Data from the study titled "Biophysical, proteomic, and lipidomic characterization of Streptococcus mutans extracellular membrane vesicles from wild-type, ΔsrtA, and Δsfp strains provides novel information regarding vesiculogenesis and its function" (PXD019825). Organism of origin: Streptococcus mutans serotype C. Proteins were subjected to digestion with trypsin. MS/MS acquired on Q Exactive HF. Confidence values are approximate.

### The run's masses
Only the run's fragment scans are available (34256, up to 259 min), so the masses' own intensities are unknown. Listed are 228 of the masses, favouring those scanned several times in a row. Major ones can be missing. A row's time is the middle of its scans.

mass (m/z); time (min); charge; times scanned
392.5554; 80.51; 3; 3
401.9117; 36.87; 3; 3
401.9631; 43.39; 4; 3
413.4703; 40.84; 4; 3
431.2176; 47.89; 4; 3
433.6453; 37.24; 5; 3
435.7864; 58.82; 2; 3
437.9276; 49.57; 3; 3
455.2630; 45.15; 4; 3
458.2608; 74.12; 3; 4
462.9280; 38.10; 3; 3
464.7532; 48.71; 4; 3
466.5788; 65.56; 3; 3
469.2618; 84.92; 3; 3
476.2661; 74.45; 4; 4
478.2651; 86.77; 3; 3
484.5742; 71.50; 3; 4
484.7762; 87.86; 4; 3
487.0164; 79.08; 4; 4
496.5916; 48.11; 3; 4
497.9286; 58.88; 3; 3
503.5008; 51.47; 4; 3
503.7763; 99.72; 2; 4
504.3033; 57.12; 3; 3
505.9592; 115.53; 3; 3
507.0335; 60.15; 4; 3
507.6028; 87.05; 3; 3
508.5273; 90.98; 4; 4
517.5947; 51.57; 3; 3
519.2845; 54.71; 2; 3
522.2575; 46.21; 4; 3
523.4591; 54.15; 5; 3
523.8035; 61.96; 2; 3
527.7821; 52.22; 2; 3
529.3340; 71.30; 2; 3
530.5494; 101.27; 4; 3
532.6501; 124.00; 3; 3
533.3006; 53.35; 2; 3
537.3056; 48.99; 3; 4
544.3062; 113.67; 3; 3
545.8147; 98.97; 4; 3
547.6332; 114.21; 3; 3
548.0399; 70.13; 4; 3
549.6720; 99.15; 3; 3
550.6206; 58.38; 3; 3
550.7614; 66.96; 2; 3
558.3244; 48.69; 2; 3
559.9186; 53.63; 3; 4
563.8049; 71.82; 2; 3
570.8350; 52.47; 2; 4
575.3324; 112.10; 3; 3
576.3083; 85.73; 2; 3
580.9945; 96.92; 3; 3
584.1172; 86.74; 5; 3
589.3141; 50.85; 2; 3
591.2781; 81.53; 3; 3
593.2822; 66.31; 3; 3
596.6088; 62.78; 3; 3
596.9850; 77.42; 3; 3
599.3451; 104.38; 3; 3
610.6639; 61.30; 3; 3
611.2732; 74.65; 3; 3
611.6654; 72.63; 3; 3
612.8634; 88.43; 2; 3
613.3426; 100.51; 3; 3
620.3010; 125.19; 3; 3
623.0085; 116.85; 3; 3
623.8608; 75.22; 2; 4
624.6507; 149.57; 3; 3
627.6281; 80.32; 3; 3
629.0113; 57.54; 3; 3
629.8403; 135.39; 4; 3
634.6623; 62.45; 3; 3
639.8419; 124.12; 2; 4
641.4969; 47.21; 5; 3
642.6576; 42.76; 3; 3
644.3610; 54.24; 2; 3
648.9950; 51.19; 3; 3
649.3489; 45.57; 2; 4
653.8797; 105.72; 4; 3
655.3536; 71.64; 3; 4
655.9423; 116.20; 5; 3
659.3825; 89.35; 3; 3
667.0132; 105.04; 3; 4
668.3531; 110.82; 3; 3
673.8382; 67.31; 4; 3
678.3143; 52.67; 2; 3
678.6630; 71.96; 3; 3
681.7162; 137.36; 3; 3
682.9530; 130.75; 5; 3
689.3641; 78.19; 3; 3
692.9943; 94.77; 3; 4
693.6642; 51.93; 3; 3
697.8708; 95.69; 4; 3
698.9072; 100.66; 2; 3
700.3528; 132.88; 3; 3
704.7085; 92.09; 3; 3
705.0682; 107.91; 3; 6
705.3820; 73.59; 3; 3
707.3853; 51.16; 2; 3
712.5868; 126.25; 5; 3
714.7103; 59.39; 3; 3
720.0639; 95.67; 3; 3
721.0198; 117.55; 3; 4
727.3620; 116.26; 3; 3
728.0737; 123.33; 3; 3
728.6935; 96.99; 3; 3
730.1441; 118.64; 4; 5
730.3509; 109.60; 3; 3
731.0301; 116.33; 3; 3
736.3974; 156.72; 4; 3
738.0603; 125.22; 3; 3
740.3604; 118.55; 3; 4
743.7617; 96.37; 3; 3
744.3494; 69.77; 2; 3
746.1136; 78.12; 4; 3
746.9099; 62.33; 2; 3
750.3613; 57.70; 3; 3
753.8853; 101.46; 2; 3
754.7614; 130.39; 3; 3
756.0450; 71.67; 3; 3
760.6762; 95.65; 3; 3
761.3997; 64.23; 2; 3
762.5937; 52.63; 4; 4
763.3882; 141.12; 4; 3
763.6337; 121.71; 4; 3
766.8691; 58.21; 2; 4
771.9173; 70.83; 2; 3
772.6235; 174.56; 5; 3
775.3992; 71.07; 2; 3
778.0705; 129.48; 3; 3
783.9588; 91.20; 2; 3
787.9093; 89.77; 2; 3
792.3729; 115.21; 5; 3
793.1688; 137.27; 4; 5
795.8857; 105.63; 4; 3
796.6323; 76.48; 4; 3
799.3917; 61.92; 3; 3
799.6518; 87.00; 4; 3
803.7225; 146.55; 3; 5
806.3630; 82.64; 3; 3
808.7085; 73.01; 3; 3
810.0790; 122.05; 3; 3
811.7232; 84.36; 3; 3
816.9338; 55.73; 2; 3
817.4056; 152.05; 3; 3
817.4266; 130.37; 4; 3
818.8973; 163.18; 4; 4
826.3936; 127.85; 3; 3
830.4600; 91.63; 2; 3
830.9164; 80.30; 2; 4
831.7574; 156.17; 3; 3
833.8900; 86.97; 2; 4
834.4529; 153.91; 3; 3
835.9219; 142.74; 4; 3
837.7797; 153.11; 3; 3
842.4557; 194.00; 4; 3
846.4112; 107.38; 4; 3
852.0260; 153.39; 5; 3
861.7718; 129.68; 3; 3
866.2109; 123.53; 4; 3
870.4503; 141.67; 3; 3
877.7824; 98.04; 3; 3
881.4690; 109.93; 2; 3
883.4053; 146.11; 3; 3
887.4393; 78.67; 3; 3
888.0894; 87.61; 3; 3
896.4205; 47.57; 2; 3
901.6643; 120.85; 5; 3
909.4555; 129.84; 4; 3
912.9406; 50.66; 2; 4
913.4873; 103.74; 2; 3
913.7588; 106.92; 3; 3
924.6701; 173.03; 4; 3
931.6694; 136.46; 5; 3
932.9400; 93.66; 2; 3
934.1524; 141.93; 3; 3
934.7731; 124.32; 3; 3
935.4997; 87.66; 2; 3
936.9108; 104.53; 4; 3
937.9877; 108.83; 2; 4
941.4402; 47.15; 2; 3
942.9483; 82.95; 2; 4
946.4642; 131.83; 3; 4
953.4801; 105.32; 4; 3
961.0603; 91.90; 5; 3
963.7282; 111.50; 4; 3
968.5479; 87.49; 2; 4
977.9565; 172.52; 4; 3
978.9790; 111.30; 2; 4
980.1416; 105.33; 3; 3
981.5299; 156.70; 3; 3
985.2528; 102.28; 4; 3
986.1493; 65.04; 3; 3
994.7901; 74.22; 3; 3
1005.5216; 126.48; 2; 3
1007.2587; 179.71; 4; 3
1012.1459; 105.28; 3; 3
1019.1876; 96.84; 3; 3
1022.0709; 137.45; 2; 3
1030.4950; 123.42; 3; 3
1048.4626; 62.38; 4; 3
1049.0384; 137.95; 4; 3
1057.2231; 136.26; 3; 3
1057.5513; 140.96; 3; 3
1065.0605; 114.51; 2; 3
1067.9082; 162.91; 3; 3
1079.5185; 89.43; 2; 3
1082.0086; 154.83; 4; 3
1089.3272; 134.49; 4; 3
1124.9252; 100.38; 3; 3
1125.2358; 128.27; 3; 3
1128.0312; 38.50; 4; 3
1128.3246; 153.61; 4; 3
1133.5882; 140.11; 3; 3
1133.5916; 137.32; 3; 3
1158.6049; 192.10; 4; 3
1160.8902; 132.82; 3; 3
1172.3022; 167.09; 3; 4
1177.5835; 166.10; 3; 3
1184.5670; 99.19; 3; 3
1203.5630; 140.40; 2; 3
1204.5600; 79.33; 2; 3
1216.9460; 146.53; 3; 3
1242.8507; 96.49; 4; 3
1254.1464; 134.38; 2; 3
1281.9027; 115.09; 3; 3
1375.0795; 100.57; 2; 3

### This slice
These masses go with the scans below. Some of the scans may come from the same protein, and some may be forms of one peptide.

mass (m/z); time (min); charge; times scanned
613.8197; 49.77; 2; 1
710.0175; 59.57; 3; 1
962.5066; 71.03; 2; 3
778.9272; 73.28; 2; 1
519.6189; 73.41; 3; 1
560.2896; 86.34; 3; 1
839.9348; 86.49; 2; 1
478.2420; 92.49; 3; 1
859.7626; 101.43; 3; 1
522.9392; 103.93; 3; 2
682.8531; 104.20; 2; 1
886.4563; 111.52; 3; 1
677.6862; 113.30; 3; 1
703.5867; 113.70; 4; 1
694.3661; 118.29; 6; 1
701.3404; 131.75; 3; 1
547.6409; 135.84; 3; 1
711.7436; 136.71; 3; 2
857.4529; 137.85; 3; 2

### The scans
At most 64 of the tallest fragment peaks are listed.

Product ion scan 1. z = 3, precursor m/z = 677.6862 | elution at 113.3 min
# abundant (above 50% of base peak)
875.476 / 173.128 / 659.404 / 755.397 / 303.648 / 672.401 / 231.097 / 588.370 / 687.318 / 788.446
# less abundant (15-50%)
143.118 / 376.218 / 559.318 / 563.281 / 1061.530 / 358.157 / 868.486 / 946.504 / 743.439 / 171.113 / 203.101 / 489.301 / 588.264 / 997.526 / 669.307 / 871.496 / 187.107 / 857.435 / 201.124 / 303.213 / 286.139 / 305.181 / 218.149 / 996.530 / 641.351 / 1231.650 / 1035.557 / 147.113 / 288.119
Peak annotations:
y1	147.113
y2	218.149
y3	305.181
y4	376.218
y5	489.301
y6	588.370
y7	659.404
y8	788.446
y9	875.476
y13	1231.650
b2	231.097
b6	687.318
y2-NH3	201.124
b6-H2O	669.307
a2	203.101
internal IG-CO	143.118
internal IG	171.113
internal GLD	286.139
internal ASE	288.119
internal IED	358.157
Peptide: TEIEDVIGLDASEAVLASAK
Conf.: 0.99

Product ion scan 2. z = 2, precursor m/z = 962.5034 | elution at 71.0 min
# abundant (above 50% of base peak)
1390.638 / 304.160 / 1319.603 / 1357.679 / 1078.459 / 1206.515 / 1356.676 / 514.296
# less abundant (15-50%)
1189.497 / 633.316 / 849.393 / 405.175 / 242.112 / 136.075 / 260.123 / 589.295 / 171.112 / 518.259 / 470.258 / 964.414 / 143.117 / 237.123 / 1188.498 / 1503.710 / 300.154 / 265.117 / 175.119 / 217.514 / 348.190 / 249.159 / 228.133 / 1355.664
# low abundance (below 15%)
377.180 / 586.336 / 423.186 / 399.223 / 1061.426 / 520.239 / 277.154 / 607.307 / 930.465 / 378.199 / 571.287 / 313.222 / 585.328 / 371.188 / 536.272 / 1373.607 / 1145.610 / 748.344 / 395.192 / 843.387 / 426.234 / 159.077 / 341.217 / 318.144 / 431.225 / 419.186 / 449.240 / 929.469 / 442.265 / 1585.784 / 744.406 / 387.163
Peak annotations:
y1	175.119
y2	304.160
b4	399.223
b6	633.316
imm. Y	136.075
Peptide: VDALSFIVHKEFAYER
Conf.: 0.30
Lower-ranked matches: anything else (0.70)

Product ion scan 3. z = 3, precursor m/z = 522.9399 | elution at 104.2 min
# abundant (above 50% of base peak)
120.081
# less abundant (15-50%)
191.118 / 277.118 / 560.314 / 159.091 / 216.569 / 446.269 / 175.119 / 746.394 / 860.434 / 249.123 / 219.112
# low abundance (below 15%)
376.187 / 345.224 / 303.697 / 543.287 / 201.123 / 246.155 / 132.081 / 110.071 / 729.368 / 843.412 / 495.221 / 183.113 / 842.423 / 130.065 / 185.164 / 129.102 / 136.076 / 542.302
Peak annotations:
y1	175.119
y2	246.155
y3	345.224
y4	446.269
y5	560.314
y6	746.394
y7	860.434
b2	219.112
b4	495.221
y5-H2O	542.302
y5-NH3	543.287
y6-NH3	729.368
y7-H2O	842.423
y7-NH3	843.412
a2	191.118
internal TV-H2O	183.113
internal TV	201.123
internal FE-CO	249.123
internal FE	277.118
internal FEV	376.187
imm. F	120.081
imm. W	159.091
Peptide: AFFEVINWNTVAR
Conf.: 0.99

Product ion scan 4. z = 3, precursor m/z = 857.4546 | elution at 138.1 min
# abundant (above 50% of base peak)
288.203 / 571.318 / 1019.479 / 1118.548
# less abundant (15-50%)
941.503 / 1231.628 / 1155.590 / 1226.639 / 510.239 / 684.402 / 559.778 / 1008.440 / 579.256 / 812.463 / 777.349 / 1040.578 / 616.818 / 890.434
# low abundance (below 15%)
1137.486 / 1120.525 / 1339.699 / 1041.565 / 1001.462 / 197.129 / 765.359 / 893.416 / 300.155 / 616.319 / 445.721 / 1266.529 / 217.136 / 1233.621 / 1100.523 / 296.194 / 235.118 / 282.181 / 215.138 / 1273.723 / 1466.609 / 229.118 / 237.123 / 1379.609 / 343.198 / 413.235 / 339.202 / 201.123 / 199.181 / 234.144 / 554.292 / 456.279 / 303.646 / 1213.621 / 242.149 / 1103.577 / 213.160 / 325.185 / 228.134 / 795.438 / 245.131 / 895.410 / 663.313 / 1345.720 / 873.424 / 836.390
Peak annotations:
y2	288.203
y5	571.318
y6	684.402
y7	812.463
y8	941.503
y9	1040.578
y10	1155.590
y11	1226.639
b2	235.118
b6	663.313
b7	777.349
b8	890.434
b8++	445.721
b9	1019.479
b9++	510.239
b10	1118.548
b10++	559.778
b11	1231.628
b11++	616.319
y5-NH3	554.292
y7-NH3	795.438
b9-H2O	1001.462
b10-H2O	1100.523
b11-H2O	1213.621
internal EV-CO	201.123
internal VL	213.160
internal NL	228.134
internal EV	229.118
internal QI	242.149
internal IPA	282.181
internal EIG	300.155
internal QIP	339.202
Peptide: HPEIGENLEVLLADVEQIPADIR
Conf.: 0.99

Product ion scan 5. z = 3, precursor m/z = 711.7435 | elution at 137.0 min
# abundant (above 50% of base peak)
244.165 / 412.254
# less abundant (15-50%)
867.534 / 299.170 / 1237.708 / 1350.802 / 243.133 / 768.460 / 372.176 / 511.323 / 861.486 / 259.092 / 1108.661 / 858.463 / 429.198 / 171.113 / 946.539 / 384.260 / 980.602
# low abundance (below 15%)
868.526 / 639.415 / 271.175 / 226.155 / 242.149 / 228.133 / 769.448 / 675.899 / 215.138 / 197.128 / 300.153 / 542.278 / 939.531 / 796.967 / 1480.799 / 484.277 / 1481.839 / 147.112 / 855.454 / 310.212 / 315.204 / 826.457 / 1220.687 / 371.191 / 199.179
Peak annotations:
y1	147.112
y2	244.165
y3	315.204
y5	511.323
y6	639.415
y7	768.460
y8	867.534
y9	980.602
y10	1108.661
y11	1237.708
y12	1350.802
y12++	675.899
y14++	796.967
y17++	946.539
b3	242.149
b4	299.170
b5	412.254
b16++	861.486
y2-H2O	226.155
y11-NH3	1220.687
a4	271.175
a5	384.260
internal GI	171.113
internal VP	197.128
internal IE-CO	215.138
internal GIG	228.133
internal IE	243.133
internal EE	259.092
internal GIE	300.153
internal LEQ	371.191
internal IEE	372.176
internal GIEE	429.198
internal ILEQ	484.277
Peptide: AGIGIEEILEQIVEKVPAPK
Conf.: 0.99

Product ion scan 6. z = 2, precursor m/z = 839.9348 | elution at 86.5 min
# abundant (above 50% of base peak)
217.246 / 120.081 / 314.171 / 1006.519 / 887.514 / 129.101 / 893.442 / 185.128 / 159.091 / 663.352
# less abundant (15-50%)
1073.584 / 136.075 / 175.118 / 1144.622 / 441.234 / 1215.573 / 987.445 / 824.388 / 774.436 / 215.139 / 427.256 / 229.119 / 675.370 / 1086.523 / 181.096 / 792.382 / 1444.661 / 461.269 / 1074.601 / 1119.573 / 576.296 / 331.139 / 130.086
Peak annotations:
y4	461.269
y5	576.296
y6	675.370
y7	774.436
y8	887.514
y9	1073.584
y10	1144.622
y1-H2O	129.101
y1-NH3	130.086
b4-H2O	331.139
internal VVD	314.171
internal LVVD	427.256
imm. F	120.081
imm. W	159.091
Peptide: FGSGWAWLVVDKEGK
Conf.: 0.99

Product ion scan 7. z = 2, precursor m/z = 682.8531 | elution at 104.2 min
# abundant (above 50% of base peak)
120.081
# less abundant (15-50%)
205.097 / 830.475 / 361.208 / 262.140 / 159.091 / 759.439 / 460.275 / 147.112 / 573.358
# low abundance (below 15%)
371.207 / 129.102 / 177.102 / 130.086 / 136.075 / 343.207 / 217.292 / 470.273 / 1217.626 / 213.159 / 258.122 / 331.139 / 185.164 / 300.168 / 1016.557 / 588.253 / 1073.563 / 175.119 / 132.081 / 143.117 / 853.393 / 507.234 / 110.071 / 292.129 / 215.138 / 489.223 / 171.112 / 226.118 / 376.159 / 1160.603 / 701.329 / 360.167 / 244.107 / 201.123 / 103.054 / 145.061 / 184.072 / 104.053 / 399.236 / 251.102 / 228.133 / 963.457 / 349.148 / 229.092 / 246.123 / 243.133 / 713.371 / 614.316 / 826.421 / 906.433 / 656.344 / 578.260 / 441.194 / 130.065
Compared with scan 6, this peptide measures about 314.16 Da lighter. Shifted by that mass: scan 6's y5 to 262.140 (y2 here), y6 to 361.208 (y3 here), y7 to 460.275 (y4 here), y8 to 573.358 (y5 here), y9 to 759.439 (y6 here).
Peak annotations:
y1	147.112
y2	262.140
y3	361.208
y4	460.275
y5	573.358
y6	759.439
y7	830.475
y8	1016.557
y9	1073.563
y10	1160.603
y11	1217.626
b2	205.097
b3	292.129
b4	349.148
y1-H2O	129.102
y1-NH3	130.086
b4-H2O	331.139
b6-H2O	588.253
a2	177.102
internal GS	145.061
internal LV-CO	185.164
internal LV	213.159
internal GW	244.107
internal WA	258.122
internal WL	300.168
internal AWL	371.207
internal WLV	399.236
internal AWLV	470.273
imm. F	120.081
imm. W	159.091
Peptide: FGSGWAWLVVDK
Conf.: 0.99

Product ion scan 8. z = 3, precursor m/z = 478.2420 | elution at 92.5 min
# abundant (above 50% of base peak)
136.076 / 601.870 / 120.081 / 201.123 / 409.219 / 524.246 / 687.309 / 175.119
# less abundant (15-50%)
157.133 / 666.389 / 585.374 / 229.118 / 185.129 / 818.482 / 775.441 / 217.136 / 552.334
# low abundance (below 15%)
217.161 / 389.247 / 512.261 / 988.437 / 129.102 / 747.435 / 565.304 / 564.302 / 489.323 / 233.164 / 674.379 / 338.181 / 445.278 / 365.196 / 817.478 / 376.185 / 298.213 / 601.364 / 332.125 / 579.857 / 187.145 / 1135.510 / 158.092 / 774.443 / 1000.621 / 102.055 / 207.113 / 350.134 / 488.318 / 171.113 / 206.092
Peak annotations:
y1	175.119
y2	338.181
y3	409.219
y4	524.246
y5	687.309
y8	988.437
y9	1135.510
b2	185.129
b3	298.213
b4	445.278
y1-NH3	158.092
a2	157.133
internal FDS-H2O	332.125
internal FDS	350.134
internal IFD	376.185
imm. F	120.081
imm. Y	136.076
Peptide: ALIFDSVYDAYR
Conf.: 0.99

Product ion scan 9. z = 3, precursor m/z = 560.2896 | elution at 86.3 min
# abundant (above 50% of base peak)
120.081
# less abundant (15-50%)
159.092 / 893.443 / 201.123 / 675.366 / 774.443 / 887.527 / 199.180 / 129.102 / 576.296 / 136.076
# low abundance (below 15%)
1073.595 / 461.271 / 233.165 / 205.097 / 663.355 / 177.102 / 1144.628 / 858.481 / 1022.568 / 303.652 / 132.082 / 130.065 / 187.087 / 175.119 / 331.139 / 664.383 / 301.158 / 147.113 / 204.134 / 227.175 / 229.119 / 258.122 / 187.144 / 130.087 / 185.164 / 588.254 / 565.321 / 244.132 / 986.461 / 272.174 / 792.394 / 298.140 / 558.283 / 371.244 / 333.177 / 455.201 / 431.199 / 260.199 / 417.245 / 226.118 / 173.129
Same neutral mass as scan 6, in a different charge state and at about the same time. The peaks in common include that scan's y4, y5, y6, y7, y8, y9 and y10.
Peak annotations:
y1	147.113
y2	204.134
y3	333.177
y4	461.271
y5	576.296
y6	675.366
y7	774.443
y8	887.527
y9	1073.595
y10	1144.628
b2	205.097
y1-H2O	129.102
y1-NH3	130.087
y5-H2O	558.283
b2-H2O	187.087
b4-H2O	331.139
b6-H2O	588.254
a2	177.102
internal WA	258.122
imm. F	120.081
imm. W	159.092
Peptide: FGSGWAWLVVDKEGK
Conf.: 0.99

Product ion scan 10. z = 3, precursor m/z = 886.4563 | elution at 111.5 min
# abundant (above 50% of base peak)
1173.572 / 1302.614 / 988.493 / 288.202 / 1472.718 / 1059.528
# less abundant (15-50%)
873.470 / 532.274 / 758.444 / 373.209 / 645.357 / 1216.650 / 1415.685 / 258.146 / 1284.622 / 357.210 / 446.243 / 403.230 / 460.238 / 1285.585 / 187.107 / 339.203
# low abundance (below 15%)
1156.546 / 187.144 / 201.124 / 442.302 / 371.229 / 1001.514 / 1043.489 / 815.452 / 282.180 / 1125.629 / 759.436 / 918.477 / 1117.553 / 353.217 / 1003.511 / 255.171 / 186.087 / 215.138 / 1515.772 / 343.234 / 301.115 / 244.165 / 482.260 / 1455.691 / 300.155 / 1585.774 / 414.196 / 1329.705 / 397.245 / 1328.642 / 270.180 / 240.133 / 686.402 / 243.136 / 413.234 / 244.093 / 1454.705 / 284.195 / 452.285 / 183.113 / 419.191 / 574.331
Peak annotations:
y3	373.209
y3++	187.107
y4	460.238
y6	686.402
y7	815.452
y8	1001.514
y2-H2O	258.146
Peptide: [Gln->pyro-Glu]-QSLINNGGGHLNHALFWELLSPEK
Conf.: 0.60
Lower-ranked matches: anything else (0.40)

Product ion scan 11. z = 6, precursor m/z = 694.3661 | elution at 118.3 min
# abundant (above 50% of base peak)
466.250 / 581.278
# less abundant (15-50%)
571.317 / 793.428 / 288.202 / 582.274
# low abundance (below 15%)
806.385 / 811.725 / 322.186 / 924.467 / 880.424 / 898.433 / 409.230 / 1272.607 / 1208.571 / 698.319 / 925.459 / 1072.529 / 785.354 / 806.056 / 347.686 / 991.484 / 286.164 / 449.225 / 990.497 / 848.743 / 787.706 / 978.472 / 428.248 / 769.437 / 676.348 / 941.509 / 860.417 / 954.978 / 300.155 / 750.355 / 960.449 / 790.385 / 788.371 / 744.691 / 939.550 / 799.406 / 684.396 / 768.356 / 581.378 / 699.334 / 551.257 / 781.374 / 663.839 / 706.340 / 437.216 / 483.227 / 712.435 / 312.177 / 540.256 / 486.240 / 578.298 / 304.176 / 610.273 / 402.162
Relative to scan 4, this peptide measures about 1590.81 Da heavier. Recurring here: scan 4's y2, y5, y6 and y8.
Peak annotations:
y2	288.202
y5	571.317
y5++	286.164
y6	684.396
y8	941.509
y10++	578.298
b5	610.273
b9++	483.227
b10++	540.256
y8-NH3	924.467
a5	582.274
Peptide: HHATYVANANAALEKHPEIGENLEVLLADVEQIPADIR
Conf.: 0.60
Lower-ranked matches: anything else (0.40)
Apparently also in the isolation window: ALHDNFSIKEGLMTTIHAYTGDQMVLDGPHR [z=5] - y2 312.177, b3 322.186, y3 409.230, y4 466.250, b5 551.257, y5 581.278, b6 698.319, b7 785.354, y7 793.428, b8 898.433

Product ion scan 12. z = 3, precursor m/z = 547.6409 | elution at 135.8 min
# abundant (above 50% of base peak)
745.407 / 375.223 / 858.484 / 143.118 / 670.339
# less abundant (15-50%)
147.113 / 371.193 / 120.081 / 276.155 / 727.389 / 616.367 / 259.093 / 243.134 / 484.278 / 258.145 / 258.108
Against scan 5, this peptide measures about 492.31 Da lighter. Recurring here: scan 5's y1. Shifted by that mass: that scan's y7 to 276.155 (y2 here), y8 to 375.223 (y3 here), y10 to 616.367 (y5 here), y11 to 745.407 (y6 here), y12 to 858.484 (y7 here).
Peak annotations:
y1	147.113
y2	276.155
y3	375.223
y5	616.367
y6	745.407
y7	858.484
b7	670.339
y2-H2O	258.145
internal IE	243.134
internal EQ	258.108
internal EE	259.093
internal LEQ	371.193
internal ILEQ	484.278
Peptide: AGIGIEEILEQIVEK
Conf.: 0.99

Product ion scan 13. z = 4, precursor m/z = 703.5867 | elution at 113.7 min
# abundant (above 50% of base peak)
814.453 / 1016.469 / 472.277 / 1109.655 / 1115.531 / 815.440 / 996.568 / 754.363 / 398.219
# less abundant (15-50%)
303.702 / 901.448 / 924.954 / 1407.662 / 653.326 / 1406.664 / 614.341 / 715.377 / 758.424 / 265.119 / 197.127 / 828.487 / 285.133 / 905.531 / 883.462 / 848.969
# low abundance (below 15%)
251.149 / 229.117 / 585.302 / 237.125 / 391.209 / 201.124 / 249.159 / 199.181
Peak annotations:
y5	653.326
y6	754.363
y7	901.448
y8	1016.469
y9	1115.531
y12	1406.664
y16++	924.954
y4-NH3++	237.125
internal PGHV	391.209
internal IFH	398.219
y12 M+1	1407.662
Peptide: N[Deamidated]GETYIFHLIDTPGHVDFTYEVSR
Conf.: 0.75
Lower-ranked matches: NGETYIFHLIDTPGHVDFTYEVSR via the M+1 peak (0.15)
The 1 Da shift has two readings: isotope or deamidation.

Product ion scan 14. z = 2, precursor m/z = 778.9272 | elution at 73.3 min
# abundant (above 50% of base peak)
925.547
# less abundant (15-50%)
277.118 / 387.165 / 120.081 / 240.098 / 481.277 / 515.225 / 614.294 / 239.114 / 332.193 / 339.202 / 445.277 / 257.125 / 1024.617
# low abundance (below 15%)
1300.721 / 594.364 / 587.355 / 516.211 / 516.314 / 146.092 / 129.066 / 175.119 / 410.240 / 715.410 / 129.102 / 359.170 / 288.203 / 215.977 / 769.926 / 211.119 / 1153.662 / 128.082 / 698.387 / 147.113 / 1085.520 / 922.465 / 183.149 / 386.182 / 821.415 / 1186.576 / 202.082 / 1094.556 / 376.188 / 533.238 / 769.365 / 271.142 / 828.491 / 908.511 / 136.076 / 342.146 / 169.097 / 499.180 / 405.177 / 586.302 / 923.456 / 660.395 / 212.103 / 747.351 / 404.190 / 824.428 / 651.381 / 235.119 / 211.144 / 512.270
Peak annotations:
y1	147.113
y3	332.193
y4	445.277
y5	516.314
y6	587.355
y7	715.410
y8	828.491
y9	925.547
y10	1024.617
y11	1153.662
y12	1300.721
b2	257.125
b3	404.190
b4	533.238
y1-H2O	129.102
y7-NH3	698.387
y9-NH3	908.511
b2-H2O	239.114
b2-NH3	240.098
b3-H2O	386.182
b3-NH3	387.165
b4-H2O	515.225
b4-NH3	516.211
b5-H2O	614.294
b7-H2O	824.428
b10-H2O	1094.556
parent-H2O++	769.926
internal PI-CO	183.149
internal PI	211.144
internal QAA	271.142
internal FE	277.118
internal PIQ	339.202
internal FEV	376.188
internal QFE	405.177
internal PIQA	410.240
internal PIQAA	481.277
internal PIQAAI	594.364
imm. F	120.081
Peptide: QQFEVPIQAAIGQK
Conf.: 0.99

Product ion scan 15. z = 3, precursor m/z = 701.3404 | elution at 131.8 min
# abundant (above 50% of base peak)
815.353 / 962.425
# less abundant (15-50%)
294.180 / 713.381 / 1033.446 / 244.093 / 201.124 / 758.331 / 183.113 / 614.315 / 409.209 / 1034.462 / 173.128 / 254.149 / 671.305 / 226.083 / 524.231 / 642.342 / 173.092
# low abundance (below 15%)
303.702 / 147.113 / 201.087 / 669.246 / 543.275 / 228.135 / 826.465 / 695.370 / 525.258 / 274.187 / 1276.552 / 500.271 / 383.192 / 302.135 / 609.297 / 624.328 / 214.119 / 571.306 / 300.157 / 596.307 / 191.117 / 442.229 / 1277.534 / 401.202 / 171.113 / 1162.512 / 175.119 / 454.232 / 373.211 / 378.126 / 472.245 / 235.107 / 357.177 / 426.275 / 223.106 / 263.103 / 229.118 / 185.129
Peak annotations:
y1	147.113
y2	294.180
y3	409.209
y4	524.231
y5	671.305
y6	758.331
y7	815.353
y8	962.425
y9	1033.446
y10	1162.512
y11	1276.552
b2	201.124
b4	401.202
b5	500.271
b6	571.306
b7	642.342
b8	713.381
b9	826.465
b2-H2O	183.113
b3-H2O	254.149
b4-H2O	383.192
b7-H2O	624.328
b8-H2O	695.370
a2	173.128
internal VA	171.113
internal TA	173.092
internal AI	185.129
internal AE	201.087
internal AAA	214.119
internal NE-H2O	226.083
internal IN	228.135
internal EV	229.118
internal SF	235.107
internal NE	244.093
internal FD	263.103
internal AEV	300.157
internal TAE	302.135
internal INE	357.177
internal FDD	378.126
Peptide: VTAEVAAAINEAFGSFDDFK
Conf.: 0.99

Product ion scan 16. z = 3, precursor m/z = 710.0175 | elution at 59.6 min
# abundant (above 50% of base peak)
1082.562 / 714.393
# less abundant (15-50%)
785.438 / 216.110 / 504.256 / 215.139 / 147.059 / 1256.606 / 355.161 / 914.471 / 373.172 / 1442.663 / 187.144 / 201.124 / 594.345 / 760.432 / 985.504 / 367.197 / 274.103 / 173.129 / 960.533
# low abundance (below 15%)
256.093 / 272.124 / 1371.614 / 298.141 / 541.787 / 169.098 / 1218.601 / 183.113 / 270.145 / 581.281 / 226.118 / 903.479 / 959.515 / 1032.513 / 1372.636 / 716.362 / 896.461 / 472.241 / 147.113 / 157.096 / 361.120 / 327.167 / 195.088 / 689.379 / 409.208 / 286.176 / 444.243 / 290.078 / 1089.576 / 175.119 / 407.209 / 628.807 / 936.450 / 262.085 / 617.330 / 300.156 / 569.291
Peak annotations:
y1	147.113
y3	367.197
y4	504.256
y6	714.393
y7	785.438
y8	914.471
y9	985.504
y10	1082.562
y10++	541.787
y11	1256.606
y11++	628.807
y13	1442.663
b2	157.096
b3	272.124
b4	373.172
b5	472.241
y8-H2O	896.461
b4-H2O	355.161
a5	444.243
internal PA	169.098
internal TV-CO	173.129
internal TV-H2O	183.113
internal TL-CO	187.144
internal HG	195.088
internal TV	201.124
internal TL	215.139
internal GDT-H2O	256.093
internal DC[Propionamide]-CO	262.085
internal GDT	274.103
internal TLA	286.176
internal DC[Propionamide]	290.078
internal PAE	298.141
internal LAD	300.156
internal ADC[Propionamide]	361.120
Peptide: VGDTVTLADC[Propionamide]PAEAPLHGYK
Conf.: 0.90

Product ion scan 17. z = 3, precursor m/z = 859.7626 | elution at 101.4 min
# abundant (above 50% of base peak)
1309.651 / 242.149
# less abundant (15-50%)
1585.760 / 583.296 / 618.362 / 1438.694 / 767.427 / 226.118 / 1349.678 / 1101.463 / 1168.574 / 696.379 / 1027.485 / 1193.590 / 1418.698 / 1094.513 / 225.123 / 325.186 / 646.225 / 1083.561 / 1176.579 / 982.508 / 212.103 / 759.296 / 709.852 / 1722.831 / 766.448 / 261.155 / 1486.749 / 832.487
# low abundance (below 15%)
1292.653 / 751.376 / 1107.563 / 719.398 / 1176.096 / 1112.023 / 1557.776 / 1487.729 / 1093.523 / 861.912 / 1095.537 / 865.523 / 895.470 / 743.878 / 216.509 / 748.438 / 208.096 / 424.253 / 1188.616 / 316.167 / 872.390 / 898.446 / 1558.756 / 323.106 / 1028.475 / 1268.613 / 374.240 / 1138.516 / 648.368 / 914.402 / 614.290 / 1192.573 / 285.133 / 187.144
Peak annotations:
y5	583.296
y6	696.379
y8	895.470
y9	982.508
y10	1083.561
y12	1309.651
y13	1438.694
y14	1585.760
y15	1722.831
y15++	861.912
y20++	1112.023
y21++	1168.574
b2	242.149
b11	1268.613
b2-NH3	225.123
internal HF	285.133
Peptide: LQLNDASLHFEPETSQALGFGFR
Conf.: 0.99

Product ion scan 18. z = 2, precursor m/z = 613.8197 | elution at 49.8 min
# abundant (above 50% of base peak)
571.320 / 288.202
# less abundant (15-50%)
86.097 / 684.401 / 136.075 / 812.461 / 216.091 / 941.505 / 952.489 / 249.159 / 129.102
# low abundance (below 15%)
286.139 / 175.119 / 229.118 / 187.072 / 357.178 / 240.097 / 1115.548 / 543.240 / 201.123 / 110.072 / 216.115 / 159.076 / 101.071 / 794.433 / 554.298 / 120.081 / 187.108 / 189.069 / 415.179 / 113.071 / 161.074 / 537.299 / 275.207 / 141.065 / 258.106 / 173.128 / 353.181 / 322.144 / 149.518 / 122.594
Relative to scan 4, this peptide measures about 1343.72 Da lighter. Shared peaks include that scan's y2, y5, y6, y7 and y8.
Peak annotations:
y1	175.119
y2	288.202
y5	571.320
y6	684.401
y7	812.461
y8	941.505
b2	187.072
b3	286.139
b4	415.179
b5	543.240
y5-NH3	554.298
a2	159.076
internal VE-CO	201.123
internal VE	229.118
internal EQ-H2O	240.097
internal EQ	258.106
internal VEQ	357.178
imm. L/I	86.097
imm. Q	101.071
Peptide: ADVEQIPADIR
Conf.: 0.99

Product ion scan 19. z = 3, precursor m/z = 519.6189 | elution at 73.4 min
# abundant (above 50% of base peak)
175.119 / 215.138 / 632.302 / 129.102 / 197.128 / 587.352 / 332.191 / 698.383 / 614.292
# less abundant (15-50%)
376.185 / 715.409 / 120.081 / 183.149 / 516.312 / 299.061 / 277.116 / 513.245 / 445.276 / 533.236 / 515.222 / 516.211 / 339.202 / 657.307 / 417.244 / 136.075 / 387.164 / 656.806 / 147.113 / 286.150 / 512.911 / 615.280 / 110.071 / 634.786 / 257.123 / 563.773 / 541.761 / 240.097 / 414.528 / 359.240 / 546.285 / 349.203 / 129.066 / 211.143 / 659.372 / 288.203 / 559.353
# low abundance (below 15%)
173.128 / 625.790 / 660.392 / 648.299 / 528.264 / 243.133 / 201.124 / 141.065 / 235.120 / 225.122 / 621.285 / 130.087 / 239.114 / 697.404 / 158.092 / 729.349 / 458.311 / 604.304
Same neutral mass as scan 14, in a different charge state and at about the same time. Shared peaks include that scan's b2, b4, y1, y3, y4, y5, y6 and y7.
Peak annotations:
y1	147.113
y3	332.191
y4	445.276
y5	516.312
y6	587.352
y7	715.409
b2	257.123
b4	533.236
b5	632.302
b6	729.349
y1-H2O	129.102
y1-NH3	130.087
y7-NH3	698.383
b2-H2O	239.114
b2-NH3	240.097
b3-NH3	387.164
b4-H2O	515.222
b4-NH3	516.211
b5-H2O	614.292
b5-NH3	615.280
a5	604.304
internal PIQ	339.202
internal FEV	376.185
imm. F	120.081
Peptide: QQFEVPIQAAIGQK
Conf.: 0.99

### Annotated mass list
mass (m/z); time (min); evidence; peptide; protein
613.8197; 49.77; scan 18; ADVEQIPADIR; sodA
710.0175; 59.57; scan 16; VGDTVTLADC[Propionamide]PAEAPLHGYK; lepA
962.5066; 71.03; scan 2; VDALSFIVHKEFAYER (only a guess); lepA, if the peptide is right
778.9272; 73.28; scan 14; QQFEVPIQAAIGQK; lepA
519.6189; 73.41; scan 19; QQFEVPIQAAIGQK; lepA
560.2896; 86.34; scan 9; FGSGWAWLVVDKEGK; sodA
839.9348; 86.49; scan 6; FGSGWAWLVVDKEGK; sodA
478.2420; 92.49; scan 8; ALIFDSVYDAYR; lepA
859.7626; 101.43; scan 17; LQLNDASLHFEPETSQALGFGFR; lepA
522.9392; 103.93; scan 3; AFFEVINWNTVAR; sodA
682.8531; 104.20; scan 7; FGSGWAWLVVDK; sodA
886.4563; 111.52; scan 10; [Gln->pyro-Glu]-QSLINNGGGHLNHALFWELLSPEK (uncertain); sodA, if the peptide is right
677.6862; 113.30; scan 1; TEIEDVIGLDASEAVLASAK; lepA
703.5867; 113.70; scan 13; N[Deamidated]GETYIFHLIDTPGHVDFTYEVSR (uncertain); lepA
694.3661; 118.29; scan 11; HHATYVANANAALEKHPEIGENLEVLLADVEQIPADIR (uncertain); sodA, if the peptide is right
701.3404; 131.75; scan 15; VTAEVAAAINEAFGSFDDFK; sodA
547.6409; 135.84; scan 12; AGIGIEEILEQIVEK; lepA
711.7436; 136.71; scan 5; AGIGIEEILEQIVEKVPAPK; lepA
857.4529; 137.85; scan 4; HPEIGENLEVLLADVEQIPADIR; sodA

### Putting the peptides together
- Scans 1, 5, 8, 12, 13, 14, 16, 17 and 19: 8 peptides of Elongation factor 4 (lepA, Q8DTF3). These scans cover residues 76-99, 154-193, 202-213, 279-298, 326-348 and 532-545 of its 611 residues. Scan 2 may belong here too.
- Scans 3, 4, 6, 7, 9, 15 and 18: 6 peptides of Superoxide dismutase [Mn/Fe] (sodA, P09738). These scans cover residues 46-68, 95-114, 125-139 and 183-195 of its 203 residues. Scans 10 and 11 may belong here too.